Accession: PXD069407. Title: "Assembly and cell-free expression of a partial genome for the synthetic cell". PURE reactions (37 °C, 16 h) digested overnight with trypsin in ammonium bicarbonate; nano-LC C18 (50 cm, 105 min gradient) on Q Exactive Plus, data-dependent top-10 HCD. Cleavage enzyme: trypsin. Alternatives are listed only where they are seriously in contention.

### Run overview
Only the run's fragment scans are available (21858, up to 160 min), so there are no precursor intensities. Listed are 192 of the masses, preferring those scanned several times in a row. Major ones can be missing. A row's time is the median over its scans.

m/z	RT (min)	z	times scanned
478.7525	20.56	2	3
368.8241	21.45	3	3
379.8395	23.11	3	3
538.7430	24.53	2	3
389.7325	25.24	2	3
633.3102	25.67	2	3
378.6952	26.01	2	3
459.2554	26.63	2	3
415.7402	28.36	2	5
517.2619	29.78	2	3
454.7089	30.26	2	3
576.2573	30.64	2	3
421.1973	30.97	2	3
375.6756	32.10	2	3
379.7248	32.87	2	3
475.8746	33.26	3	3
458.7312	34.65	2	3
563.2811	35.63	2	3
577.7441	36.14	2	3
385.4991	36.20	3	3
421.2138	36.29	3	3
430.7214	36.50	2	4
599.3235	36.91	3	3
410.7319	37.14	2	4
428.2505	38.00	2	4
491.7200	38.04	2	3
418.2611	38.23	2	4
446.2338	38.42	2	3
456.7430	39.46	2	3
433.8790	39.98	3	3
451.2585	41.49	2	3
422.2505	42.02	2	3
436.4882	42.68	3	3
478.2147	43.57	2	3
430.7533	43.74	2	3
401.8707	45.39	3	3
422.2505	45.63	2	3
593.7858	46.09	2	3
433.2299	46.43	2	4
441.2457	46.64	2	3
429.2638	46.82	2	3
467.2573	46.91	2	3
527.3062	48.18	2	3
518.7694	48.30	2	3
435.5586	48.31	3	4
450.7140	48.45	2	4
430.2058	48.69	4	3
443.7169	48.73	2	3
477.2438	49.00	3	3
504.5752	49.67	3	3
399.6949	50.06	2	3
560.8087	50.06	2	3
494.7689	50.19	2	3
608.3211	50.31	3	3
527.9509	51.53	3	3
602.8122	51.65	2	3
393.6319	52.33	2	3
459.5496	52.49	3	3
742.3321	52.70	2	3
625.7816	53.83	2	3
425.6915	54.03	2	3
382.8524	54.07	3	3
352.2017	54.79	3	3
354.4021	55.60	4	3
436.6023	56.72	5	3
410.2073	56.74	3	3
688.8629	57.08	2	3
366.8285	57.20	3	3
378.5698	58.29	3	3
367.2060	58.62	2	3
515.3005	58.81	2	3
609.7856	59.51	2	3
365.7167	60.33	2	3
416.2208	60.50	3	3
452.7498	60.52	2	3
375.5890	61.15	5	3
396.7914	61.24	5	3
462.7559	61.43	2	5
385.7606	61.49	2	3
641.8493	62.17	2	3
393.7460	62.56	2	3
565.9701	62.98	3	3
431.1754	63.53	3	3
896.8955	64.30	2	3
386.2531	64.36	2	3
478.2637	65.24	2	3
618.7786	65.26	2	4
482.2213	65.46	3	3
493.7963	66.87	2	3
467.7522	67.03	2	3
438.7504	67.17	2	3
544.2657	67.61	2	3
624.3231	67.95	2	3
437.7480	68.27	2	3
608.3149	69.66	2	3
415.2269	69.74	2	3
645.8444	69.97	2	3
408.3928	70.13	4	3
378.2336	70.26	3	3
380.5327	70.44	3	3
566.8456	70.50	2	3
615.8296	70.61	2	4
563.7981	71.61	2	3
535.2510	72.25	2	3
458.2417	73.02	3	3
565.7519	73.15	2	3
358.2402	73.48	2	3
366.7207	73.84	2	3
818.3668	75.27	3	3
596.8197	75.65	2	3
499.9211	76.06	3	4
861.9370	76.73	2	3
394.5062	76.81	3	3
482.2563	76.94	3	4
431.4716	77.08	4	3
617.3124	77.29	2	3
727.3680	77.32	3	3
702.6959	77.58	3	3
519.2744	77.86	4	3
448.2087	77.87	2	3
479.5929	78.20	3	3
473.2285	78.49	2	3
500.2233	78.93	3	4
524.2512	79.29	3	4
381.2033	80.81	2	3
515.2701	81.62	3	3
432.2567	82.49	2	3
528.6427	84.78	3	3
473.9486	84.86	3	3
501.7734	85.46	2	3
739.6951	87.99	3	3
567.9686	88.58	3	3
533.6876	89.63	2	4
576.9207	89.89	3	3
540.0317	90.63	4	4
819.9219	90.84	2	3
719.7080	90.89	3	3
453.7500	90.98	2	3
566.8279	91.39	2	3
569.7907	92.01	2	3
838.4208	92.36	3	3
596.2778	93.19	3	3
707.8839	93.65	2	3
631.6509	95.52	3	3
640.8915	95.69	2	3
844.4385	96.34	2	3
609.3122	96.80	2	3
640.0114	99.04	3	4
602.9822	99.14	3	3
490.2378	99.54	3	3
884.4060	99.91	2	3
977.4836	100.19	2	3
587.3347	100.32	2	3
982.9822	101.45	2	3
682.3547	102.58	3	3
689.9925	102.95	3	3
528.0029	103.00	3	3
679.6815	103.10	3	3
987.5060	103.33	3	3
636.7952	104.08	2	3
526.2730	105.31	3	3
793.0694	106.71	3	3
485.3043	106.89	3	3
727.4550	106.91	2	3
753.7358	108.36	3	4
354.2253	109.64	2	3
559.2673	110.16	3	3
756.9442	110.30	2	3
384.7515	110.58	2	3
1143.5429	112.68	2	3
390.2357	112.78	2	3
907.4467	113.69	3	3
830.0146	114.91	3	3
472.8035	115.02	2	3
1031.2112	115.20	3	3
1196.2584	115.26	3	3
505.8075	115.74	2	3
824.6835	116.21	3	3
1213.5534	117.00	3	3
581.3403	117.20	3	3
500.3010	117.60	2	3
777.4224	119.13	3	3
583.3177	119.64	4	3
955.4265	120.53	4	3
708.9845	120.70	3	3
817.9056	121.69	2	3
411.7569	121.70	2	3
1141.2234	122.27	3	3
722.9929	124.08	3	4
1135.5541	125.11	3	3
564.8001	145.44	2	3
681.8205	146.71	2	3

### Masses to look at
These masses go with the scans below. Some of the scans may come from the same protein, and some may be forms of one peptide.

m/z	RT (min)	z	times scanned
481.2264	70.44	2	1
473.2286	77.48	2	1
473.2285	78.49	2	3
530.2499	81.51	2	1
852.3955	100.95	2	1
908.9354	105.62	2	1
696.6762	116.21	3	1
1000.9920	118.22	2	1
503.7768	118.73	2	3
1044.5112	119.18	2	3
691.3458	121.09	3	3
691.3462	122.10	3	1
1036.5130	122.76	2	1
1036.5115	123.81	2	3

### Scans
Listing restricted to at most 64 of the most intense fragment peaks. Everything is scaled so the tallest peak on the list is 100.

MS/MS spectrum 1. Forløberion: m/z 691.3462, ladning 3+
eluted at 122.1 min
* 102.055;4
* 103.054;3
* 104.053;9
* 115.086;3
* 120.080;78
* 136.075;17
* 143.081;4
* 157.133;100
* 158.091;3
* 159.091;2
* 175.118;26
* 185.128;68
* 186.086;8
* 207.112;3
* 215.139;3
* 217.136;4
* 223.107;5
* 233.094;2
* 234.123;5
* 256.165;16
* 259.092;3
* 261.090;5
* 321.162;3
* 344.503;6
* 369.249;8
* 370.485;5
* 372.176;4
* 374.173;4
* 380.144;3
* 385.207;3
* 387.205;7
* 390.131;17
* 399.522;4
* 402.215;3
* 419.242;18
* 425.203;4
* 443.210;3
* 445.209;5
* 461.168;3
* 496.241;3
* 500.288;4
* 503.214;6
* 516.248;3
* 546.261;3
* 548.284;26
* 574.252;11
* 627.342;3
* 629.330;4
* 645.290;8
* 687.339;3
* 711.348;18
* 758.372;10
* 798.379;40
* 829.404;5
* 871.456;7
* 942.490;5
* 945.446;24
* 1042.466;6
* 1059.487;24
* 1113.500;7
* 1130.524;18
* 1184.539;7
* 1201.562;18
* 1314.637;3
Possible identities:
#1 AIALMEEIAANFSYEMIR (confidence 99%)
From: Glycerol-3-phosphate acyltransferase (plsB, P0A7A7, Escherichia coli)
Ions assigned: y1 175.12, y3 419.24, y4 548.28, y5 711.35, y6 798.38, y7 945.45, y8 1059.49, y9 1130.52, y10 1201.56, y11 1314.64, b2 185.13, b3 256.17, b4 369.25, b5 500.29, b6 629.33, b7 758.37, b8 871.46, b9 942.49, y1-NH3 158.09, y3-NH3 402.22, y8-NH3 1042.47, y9-NH3 1113.50, y10-NH3 1184.54, a2 157.13, int AA-CO 115.09, int AA 143.08, int AN 186.09, int ME-CO 233.09, int EE 259.09, int ME 261.09, int EEI 372.18, int LME 374.17, int SYE 380.14, int EIAA 385.21, int MEE 390.13, int EEIA 443.21, int ALME 445.21, int LMEE 503.21, immonium E 102.06, immonium M 104.05, immonium F 120.08, immonium Y 136.08

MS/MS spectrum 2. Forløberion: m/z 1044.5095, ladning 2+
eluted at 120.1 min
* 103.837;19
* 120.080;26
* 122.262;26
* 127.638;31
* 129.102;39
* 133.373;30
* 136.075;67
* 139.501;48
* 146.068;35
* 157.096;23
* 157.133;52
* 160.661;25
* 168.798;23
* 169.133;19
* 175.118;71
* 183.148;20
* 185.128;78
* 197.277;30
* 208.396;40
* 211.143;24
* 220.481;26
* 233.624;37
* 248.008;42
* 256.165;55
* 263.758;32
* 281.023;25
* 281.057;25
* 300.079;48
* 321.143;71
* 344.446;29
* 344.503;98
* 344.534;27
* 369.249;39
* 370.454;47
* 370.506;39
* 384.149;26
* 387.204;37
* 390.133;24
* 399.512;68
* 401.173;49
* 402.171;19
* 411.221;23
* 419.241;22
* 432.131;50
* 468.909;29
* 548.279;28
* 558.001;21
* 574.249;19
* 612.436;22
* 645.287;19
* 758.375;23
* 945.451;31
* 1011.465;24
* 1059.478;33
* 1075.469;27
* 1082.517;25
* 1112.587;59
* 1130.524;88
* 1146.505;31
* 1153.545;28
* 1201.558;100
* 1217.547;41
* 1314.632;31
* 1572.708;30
Relative to scan 1, the neutral mass is about 15.99 Da heavier. Recurring here: scan 1's y1, y3, y4, y7, y8, y9, y10 and y11.
Possible identities:
#1 AIALM[Oxidation]EEIAANFSYEMIR (confidence 99%)
From: Glycerol-3-phosphate acyltransferase (plsB, P0A7A7, Escherichia coli)
Ions assigned: y1 175.12, y3 419.24, y4 548.28, y7 945.45, y8 1059.48, y9 1130.52, y10 1201.56, y11 1314.63, y13 1572.71, b2 185.13, b3 256.17, b4 369.25, a2 157.13, immonium F 120.08, immonium Y 136.08

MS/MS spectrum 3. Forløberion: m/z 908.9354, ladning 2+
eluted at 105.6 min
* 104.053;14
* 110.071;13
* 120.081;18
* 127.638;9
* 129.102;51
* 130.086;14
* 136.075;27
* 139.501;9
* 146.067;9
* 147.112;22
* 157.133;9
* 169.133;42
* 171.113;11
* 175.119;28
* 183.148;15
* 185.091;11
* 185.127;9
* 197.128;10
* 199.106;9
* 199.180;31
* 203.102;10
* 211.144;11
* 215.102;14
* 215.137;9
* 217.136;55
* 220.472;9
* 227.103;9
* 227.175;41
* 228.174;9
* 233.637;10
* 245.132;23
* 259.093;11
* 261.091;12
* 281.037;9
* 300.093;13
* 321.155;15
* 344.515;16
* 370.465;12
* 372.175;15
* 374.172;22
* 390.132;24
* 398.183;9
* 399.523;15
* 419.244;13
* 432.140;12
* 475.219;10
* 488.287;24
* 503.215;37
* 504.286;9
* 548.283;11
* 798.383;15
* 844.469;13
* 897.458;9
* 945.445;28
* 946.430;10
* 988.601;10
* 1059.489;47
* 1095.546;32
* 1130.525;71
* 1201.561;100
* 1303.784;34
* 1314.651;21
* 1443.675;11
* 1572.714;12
Relative to scan 1, this peptide measures about 255.16 Da lighter. The peaks in common include scan 1's y3, y4, y6, y7, y8, y9, y10 and y11. Shifted by that mass: scan 1's b5 to 245.13 (b2 here), b6 to 374.17 (b3 here), b7 to 503.22 (b4 here).
Possible identities:
#1 LMEEIAANFSYEMIR (confidence 99%)
From: Glycerol-3-phosphate acyltransferase (plsB, P0A7A7, Escherichia coli)
Ions assigned: y1 175.12, y3 419.24, y4 548.28, y6 798.38, y7 945.45, y8 1059.49, y9 1130.53, y10 1201.56, y11 1314.65, y12 1443.68, y13 1572.71, b2 245.13, b3 374.17, b4 503.22, a2 217.14, a4 475.22, int IA-CO 157.13, int IA 185.13, int EE 259.09, int ME 261.09, int EEI 372.18, int MEE 390.13, immonium M 104.05, immonium F 120.08, immonium Y 136.08

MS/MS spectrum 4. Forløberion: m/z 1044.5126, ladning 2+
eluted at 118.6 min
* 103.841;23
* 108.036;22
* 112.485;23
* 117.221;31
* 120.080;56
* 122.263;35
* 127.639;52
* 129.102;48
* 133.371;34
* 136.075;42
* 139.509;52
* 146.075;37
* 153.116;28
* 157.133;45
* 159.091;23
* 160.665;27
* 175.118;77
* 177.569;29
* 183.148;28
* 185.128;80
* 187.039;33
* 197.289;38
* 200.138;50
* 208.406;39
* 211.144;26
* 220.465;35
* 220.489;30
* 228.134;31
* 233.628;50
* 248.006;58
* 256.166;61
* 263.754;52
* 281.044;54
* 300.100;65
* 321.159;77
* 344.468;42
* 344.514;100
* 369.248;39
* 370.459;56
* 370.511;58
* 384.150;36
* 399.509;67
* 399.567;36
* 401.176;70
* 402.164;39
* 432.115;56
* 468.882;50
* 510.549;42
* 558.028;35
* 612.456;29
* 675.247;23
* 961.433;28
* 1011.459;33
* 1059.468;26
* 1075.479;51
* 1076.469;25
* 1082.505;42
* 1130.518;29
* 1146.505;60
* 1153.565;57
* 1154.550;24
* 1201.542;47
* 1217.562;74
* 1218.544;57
The same precursor as scan 2. A modification may sit on another residue here, which would move the fragments between the two sites. The peaks in common include scan 2's b2, b3, b4 and y1.
Possible identities:
#1 AIALMEEIAANFSYEM[Oxidation]IR (confidence 90%)
From: Glycerol-3-phosphate acyltransferase (plsB, P0A7A7, Escherichia coli)
Ions assigned: y1 175.12, y7 961.43, y8 1075.48, y9 1146.51, y10 1217.56, b2 185.13, b3 256.17, b4 369.25, y10-CH4SO 1153.57, a2 157.13, immonium F 120.08, immonium Y 136.08

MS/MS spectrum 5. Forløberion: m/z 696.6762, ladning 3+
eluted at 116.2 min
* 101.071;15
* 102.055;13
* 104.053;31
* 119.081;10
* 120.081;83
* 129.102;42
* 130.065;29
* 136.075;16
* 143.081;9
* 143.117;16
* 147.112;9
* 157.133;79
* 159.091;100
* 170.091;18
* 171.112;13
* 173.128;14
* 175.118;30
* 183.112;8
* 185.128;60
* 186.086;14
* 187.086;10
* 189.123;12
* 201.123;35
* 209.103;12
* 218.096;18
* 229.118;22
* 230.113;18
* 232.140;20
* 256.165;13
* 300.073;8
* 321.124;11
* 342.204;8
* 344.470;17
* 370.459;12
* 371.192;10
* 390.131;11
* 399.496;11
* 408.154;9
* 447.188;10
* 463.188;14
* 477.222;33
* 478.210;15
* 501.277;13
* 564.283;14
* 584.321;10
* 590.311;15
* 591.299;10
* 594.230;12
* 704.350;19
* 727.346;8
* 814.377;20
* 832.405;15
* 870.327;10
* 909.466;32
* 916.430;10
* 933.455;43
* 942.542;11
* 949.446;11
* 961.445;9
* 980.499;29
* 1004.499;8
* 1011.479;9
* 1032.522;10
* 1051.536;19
The same neutral mass as scan 2, in a different charge state, but 4 min earlier. A modification may sit on another residue here, which would move the fragments between the two sites. Shared peaks include scan 2's b2, b3 and y1.
Possible identities:
#1 AIALMEEIAANFSYEM[Oxidation]IR (confidence 90%)
From: Glycerol-3-phosphate acyltransferase (plsB, P0A7A7, Escherichia coli)
Ions assigned: y1 175.12, y4 564.28, y5 727.35, y6 814.38, y7 961.45, b2 185.13, b3 256.17, a2 157.13, int MEE 390.13, immonium E 102.06, immonium M 104.05, immonium F 120.08, immonium Y 136.08

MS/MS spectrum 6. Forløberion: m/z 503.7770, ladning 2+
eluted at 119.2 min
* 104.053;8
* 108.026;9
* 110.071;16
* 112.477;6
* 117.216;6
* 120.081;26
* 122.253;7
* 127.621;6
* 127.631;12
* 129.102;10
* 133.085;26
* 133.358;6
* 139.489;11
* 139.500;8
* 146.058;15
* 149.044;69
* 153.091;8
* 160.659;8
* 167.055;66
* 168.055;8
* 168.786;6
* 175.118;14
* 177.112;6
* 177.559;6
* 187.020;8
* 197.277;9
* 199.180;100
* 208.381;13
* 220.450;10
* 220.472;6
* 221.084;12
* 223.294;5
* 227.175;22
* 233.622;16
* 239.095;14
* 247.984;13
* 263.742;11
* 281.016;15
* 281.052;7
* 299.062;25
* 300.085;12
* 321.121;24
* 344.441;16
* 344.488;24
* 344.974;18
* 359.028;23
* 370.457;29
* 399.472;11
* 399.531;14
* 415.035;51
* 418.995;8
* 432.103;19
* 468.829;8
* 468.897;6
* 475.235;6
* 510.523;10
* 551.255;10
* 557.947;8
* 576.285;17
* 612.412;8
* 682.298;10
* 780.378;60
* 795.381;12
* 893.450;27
Possible identities:
#1 ILGFTWNR (confidence 98%)
From: Glycerol-3-phosphate acyltransferase (plsB, P0A7A7, Escherichia coli)
Ions assigned: y1 175.12, y3 475.24, y4 576.29, y6 780.38, y7 893.45, b2 227.18, a2 199.18, immonium F 120.08

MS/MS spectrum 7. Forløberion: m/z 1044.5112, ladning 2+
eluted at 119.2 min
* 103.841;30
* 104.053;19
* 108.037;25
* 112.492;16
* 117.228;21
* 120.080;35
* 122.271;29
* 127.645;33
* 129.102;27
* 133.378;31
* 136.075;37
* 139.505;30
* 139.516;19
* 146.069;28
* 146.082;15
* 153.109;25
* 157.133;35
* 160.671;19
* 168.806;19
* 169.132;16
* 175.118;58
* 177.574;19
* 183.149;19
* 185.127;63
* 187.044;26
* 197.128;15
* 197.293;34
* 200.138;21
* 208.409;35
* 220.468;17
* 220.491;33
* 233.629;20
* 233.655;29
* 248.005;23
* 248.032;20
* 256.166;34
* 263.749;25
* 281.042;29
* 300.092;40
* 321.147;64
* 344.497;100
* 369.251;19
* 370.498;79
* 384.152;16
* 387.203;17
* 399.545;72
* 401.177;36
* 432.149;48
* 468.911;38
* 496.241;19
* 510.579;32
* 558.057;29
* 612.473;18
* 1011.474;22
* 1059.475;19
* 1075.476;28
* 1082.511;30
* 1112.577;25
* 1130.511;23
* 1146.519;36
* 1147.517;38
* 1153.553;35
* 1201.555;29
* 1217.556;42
Same neutral mass as scan 5, in a different charge state, but 3 min later. Recurring here: that scan's b2, b3 and y1.
Possible identities:
#1 AIALMEEIAANFSYEM[Oxidation]IR (confidence 85%)
From: Glycerol-3-phosphate acyltransferase (plsB, P0A7A7, Escherichia coli)
Ions assigned: y1 175.12, y8 1075.48, y9 1146.52, y10 1217.56, b2 185.13, b3 256.17, b4 369.25, y10-CH4SO 1153.55, a2 157.13, immonium M 104.05, immonium F 120.08, immonium Y 136.08, y9 M+1 1147.52

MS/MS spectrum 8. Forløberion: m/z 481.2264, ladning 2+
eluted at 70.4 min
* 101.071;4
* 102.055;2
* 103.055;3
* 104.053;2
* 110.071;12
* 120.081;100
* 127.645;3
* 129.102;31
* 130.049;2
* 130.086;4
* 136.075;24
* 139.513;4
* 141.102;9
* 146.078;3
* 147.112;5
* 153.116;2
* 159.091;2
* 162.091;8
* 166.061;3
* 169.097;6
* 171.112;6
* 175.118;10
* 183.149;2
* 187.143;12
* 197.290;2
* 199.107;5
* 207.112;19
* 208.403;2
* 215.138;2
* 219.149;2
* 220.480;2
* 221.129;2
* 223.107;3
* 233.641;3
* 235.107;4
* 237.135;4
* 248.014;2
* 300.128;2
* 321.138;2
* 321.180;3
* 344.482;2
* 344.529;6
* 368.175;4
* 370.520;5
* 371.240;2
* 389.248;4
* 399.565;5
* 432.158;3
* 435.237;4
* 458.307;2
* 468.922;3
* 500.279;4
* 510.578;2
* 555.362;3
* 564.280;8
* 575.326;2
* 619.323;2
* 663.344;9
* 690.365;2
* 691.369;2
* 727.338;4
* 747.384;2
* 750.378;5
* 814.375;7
Against scan 5, the neutral mass is about 1126.57 Da lighter. The peaks in common include scan 5's y1, y4, y5 and y6.
Possible identities:
#1 FSYEM[Oxidation]IR (confidence 80%)
From: Glycerol-3-phosphate acyltransferase (plsB, P0A7A7, Escherichia coli), if the peptide is right
Ions assigned: y1 175.12, y3 435.24, y4 564.28, y5 727.34, y6 814.38, b2 235.11, y3-CH4SO 371.24, y4-CH4SO 500.28, y5-CH4SO 663.34, y6-CH4SO 750.38, a2 207.11, immonium E 102.06, immonium M 104.05, immonium F 120.08, immonium Y 136.08

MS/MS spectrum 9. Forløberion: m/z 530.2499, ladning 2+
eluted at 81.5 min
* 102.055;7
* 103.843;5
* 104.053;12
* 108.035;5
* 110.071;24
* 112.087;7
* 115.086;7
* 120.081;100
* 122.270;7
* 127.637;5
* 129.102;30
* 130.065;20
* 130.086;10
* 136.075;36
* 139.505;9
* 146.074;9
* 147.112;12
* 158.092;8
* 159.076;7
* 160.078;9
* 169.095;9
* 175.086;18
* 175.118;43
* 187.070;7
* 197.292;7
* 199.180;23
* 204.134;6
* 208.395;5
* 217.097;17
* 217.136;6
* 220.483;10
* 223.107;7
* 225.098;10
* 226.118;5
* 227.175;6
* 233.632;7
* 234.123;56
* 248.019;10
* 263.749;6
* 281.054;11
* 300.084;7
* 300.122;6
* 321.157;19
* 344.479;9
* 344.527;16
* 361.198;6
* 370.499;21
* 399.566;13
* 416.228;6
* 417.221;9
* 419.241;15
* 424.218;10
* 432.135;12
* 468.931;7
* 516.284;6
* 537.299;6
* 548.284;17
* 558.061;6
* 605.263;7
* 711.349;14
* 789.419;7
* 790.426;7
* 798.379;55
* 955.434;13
Relative to scan 3, the neutral mass is about 757.37 Da lighter. Shared peaks include that scan's y1, y3, y4 and y6.
Possible identities:
#1 NFSYEMIR (confidence 99%)
From: Glycerol-3-phosphate acyltransferase (plsB, P0A7A7, Escherichia coli)
Ions assigned: y1 175.12, y3 419.24, y4 548.28, y5 711.35, y6 798.38, y1-NH3 158.09, a2 234.12, a3 321.16, immonium E 102.06, immonium M 104.05, immonium R-NH3 112.09, immonium F 120.08, immonium Y 136.08

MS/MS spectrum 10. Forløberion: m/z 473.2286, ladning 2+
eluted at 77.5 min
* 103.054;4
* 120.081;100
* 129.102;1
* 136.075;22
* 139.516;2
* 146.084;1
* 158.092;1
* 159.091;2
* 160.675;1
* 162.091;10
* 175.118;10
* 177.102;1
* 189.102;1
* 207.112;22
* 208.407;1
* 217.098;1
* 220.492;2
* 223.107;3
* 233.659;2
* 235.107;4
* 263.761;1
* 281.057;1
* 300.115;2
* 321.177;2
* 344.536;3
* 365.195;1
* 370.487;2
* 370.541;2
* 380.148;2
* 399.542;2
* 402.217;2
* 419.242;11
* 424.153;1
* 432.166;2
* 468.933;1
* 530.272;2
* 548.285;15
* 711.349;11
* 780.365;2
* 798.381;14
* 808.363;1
Compared with scan 9, the neutral mass is about 114.04 Da lighter. The peaks in common include that scan's y1, y3, y4, y5 and y6.
Possible identities:
#1 FSYEMIR (confidence 99%)
From: Glycerol-3-phosphate acyltransferase (plsB, P0A7A7, Escherichia coli)
Ions assigned: y1 175.12, y3 419.24, y4 548.29, y5 711.35, y6 798.38, b2 235.11, y1-NH3 158.09, y3-NH3 402.22, y4-H2O 530.27, y6-H2O 780.37, b2-H2O 217.10, a2 207.11, int YEM 424.15, immonium F 120.08, immonium Y 136.08

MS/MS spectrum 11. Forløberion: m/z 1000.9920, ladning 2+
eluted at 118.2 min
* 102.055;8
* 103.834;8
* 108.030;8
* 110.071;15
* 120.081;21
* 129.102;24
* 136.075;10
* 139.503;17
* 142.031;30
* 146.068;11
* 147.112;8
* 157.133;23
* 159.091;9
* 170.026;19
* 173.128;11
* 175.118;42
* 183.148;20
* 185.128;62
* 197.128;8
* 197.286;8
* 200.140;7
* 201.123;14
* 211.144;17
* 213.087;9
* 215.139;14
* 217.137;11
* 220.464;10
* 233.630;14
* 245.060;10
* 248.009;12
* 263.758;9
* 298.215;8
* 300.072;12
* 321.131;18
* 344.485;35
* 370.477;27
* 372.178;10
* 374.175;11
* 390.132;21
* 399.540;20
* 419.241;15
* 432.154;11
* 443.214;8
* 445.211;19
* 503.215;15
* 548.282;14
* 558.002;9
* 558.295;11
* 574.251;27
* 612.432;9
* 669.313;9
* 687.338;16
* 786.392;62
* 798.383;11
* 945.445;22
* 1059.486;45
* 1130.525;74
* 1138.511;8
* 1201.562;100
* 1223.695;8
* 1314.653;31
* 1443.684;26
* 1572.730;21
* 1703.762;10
Compared with scan 1, this peptide measures about 71.05 Da lighter. Recurring here: that scan's y3, y4, y6, y7, y8, y9, y10 and y11. Shifted by that mass: that scan's b6 to 558.30 (b5 here), b7 to 687.34 (b6 here).
Possible identities:
#1 IALMEEIAANFSYEMIR (confidence 99%)
From: Glycerol-3-phosphate acyltransferase (plsB, P0A7A7, Escherichia coli)
Ions assigned: y1 175.12, y3 419.24, y4 548.28, y6 798.38, y7 945.45, y8 1059.49, y9 1130.53, y10 1201.56, y11 1314.65, y12 1443.68, y13 1572.73, y14 1703.76, b2 185.13, b3 298.22, b5 558.30, b6 687.34, a2 157.13, int EEI 372.18, int LME 374.18, int MEE 390.13, int EEIA 443.21, int ALME 445.21, int LMEE 503.22, immonium E 102.06, immonium F 120.08, immonium Y 136.08

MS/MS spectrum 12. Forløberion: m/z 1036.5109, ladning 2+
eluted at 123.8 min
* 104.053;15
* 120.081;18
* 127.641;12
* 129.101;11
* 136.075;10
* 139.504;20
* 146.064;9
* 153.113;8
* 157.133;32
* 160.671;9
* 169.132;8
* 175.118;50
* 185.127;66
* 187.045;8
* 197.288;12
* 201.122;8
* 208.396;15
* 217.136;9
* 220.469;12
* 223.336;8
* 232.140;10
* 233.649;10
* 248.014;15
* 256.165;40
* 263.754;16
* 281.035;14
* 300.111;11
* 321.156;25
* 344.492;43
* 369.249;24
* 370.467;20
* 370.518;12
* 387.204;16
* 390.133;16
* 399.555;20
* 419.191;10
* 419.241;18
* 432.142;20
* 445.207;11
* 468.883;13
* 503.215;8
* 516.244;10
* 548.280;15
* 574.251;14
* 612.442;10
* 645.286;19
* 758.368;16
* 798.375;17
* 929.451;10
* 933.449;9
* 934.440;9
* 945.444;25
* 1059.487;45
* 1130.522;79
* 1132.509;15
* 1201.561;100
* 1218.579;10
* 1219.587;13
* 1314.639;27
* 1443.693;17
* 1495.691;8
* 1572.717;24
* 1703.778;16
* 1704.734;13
Same neutral mass as scan 1, at another charge, but 2 min later. The peaks in common include scan 1's y3, y4, y6, y7, y8, y9, y10 and y11.
Possible identities:
#1 AIALMEEIAANFSYEMIR (confidence 99%)
From: Glycerol-3-phosphate acyltransferase (plsB, P0A7A7, Escherichia coli)
Ions assigned: y1 175.12, y3 419.24, y4 548.28, y6 798.38, y7 945.44, y8 1059.49, y9 1130.52, y10 1201.56, y11 1314.64, y12 1443.69, y13 1572.72, y14 1703.78, b2 185.13, b3 256.17, b4 369.25, b7 758.37, a2 157.13, int MEE 390.13, int ALME 445.21, int LMEE 503.22, immonium M 104.05, immonium F 120.08, immonium Y 136.08

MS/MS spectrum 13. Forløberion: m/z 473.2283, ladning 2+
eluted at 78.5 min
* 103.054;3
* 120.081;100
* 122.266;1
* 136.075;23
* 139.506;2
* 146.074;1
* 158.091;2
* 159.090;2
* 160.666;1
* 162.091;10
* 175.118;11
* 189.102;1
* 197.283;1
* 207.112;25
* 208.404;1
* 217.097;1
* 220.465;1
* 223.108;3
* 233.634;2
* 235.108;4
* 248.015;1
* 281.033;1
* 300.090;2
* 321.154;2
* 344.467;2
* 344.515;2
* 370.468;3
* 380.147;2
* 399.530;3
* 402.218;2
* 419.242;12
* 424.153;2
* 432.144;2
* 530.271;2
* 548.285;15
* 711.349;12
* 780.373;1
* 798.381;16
Same precursor as scan 10. Recurring here: scan 10's b2, y1, y3, y4, y5 and y6.
Possible identities:
#1 FSYEMIR (confidence 99%)
From: Glycerol-3-phosphate acyltransferase (plsB, P0A7A7, Escherichia coli)
Ions assigned: y1 175.12, y3 419.24, y4 548.29, y5 711.35, y6 798.38, b2 235.11, y1-NH3 158.09, y3-NH3 402.22, y4-H2O 530.27, y6-H2O 780.37, b2-H2O 217.10, a2 207.11, int SYE 380.15, int YEM 424.15, immonium F 120.08, immonium Y 136.08

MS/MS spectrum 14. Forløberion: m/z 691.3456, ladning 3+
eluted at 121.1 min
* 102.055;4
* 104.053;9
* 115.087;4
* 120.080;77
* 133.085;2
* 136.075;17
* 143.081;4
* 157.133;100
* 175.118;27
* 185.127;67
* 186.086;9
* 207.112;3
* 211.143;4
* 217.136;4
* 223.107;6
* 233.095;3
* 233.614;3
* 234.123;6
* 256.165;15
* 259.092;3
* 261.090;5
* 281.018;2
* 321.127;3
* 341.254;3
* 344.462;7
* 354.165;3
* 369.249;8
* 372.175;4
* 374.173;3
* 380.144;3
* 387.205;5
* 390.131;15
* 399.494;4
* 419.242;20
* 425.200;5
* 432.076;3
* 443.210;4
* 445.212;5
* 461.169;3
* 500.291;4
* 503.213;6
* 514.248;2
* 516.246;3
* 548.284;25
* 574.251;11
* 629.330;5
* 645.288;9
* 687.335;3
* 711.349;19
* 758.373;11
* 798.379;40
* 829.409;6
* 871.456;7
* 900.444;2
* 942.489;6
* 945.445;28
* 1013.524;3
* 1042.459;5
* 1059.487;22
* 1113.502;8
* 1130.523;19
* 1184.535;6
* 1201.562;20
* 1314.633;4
The same precursor as scan 1. Recurring here: that scan's y3, y4, y5, y6, y7, y8, y9 and y10.
Possible identities:
#1 AIALMEEIAANFSYEMIR (confidence 99%)
From: Glycerol-3-phosphate acyltransferase (plsB, P0A7A7, Escherichia coli)
Ions assigned: y1 175.12, y3 419.24, y4 548.28, y5 711.35, y6 798.38, y7 945.45, y8 1059.49, y9 1130.52, y10 1201.56, b2 185.13, b3 256.17, b4 369.25, b5 500.29, b6 629.33, b7 758.37, b8 871.46, b9 942.49, b10 1013.52, y8-NH3 1042.46, y9-NH3 1113.50, y10-NH3 1184.54, a2 157.13, a4 341.25, int AA-CO 115.09, int AA 143.08, int AN 186.09, int ME-CO 233.10, int EE 259.09, int ME 261.09, int EEI-H2O 354.17, int EEI 372.18, int LME 374.17, int SYE 380.14, int MEE 390.13, int EEIA 443.21, int ALME 445.21, int LMEE 503.21, immonium E 102.06, immonium M 104.05, immonium F 120.08, immonium Y 136.08

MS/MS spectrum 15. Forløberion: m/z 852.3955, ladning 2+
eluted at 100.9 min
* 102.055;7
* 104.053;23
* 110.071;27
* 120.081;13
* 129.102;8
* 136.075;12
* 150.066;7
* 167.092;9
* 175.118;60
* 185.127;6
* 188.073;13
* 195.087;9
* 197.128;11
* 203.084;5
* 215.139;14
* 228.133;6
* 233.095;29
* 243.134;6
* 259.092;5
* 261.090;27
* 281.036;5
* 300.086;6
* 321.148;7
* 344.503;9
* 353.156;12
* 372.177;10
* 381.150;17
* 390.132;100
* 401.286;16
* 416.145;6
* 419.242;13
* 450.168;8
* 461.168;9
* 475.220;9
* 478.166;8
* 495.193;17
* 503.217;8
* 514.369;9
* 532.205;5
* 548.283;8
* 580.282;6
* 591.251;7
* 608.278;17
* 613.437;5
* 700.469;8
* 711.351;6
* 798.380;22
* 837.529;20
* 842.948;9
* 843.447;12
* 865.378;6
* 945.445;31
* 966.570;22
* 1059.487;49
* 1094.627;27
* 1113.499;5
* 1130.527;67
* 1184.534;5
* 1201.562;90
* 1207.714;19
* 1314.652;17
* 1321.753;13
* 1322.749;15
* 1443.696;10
Compared with scan 3, the neutral mass is about 113.08 Da lighter. The peaks in common include scan 3's y4, y6, y7, y8, y9, y10, y11 and y12. Moved by the same mass: scan 3's b3 to 261.09 (b2 here), b4 to 390.13 (b3 here).
Possible identities:
#1 MEEIAANFSYEMIR (confidence 99%)
From: Glycerol-3-phosphate acyltransferase (plsB, P0A7A7, Escherichia coli)
Ions assigned: y1 175.12, y3 419.24, y4 548.28, y5 711.35, y6 798.38, y7 945.45, y8 1059.49, y9 1130.53, y10 1201.56, y11 1314.65, y12 1443.70, b2 261.09, b3 390.13, b4 503.22, y9-NH3 1113.50, y10-NH3 1184.53, a2 233.10, a4 475.22, int IA 185.13, int EI-CO 215.14, int EI 243.13, int EE 259.09, int EEI 372.18, immonium E 102.06, immonium M 104.05, immonium F 120.08, immonium Y 136.08

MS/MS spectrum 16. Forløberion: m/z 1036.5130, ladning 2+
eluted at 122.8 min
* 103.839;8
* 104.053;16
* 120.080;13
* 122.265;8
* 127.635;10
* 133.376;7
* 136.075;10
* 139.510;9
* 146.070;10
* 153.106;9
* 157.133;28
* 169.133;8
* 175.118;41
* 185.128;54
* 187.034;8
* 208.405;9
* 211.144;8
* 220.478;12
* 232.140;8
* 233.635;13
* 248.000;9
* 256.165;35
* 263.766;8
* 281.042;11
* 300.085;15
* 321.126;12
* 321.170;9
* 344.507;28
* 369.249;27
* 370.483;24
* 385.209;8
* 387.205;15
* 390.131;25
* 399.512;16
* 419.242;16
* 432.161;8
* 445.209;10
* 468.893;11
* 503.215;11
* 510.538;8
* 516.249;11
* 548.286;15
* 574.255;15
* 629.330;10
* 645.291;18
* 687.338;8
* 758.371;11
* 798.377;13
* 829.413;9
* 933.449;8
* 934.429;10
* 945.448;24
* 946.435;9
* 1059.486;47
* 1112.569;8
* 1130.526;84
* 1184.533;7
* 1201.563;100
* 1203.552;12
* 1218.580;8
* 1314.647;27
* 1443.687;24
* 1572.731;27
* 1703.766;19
Same neutral mass as scan 14, at another charge, but 2 min later. Recurring here: that scan's y1, y3, y4, y6, y7, y8, y9 and y10.
Possible identities:
#1 AIALMEEIAANFSYEMIR (confidence 99%)
From: Glycerol-3-phosphate acyltransferase (plsB, P0A7A7, Escherichia coli)
Ions assigned: y1 175.12, y3 419.24, y4 548.29, y6 798.38, y7 945.45, y8 1059.49, y9 1130.53, y10 1201.56, y11 1314.65, y12 1443.69, y13 1572.73, y14 1703.77, b2 185.13, b3 256.17, b4 369.25, b6 629.33, b7 758.37, y10-NH3 1184.53, a2 157.13, int EIAA 385.21, int MEE 390.13, int ALME 445.21, int LMEE 503.22, immonium M 104.05, immonium F 120.08, immonium Y 136.08

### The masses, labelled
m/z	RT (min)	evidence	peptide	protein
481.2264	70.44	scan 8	FSYEM[Oxidation]IR (uncertain)	plsB, if the peptide is right
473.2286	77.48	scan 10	FSYEMIR	plsB
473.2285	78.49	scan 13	FSYEMIR	plsB
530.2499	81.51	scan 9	NFSYEMIR	plsB
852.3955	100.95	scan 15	MEEIAANFSYEMIR	plsB
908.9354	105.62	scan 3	LMEEIAANFSYEMIR	plsB
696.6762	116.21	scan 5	AIALMEEIAANFSYEM[Oxidation]IR	plsB
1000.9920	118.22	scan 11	IALMEEIAANFSYEMIR	plsB
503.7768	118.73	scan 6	ILGFTWNR	plsB
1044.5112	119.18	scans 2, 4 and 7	AIALM[Oxidation]EEIAANFSYEMIR	plsB
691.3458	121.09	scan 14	AIALMEEIAANFSYEMIR	plsB
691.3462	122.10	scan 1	AIALMEEIAANFSYEMIR	plsB
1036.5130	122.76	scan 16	AIALMEEIAANFSYEMIR	plsB
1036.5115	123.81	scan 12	AIALMEEIAANFSYEMIR	plsB

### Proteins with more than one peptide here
- Scans 1, 2, 3, 4, 5, 6, 7, 9, 10, 11, 12, 13, 14, 15 and 16: 7 peptides of Glycerol-3-phosphate acyltransferase (plsB, P0A7A7, Escherichia coli). These scans cover residues 248-265 and 270-277 of its 807 residues. Scan 8 may belong here too.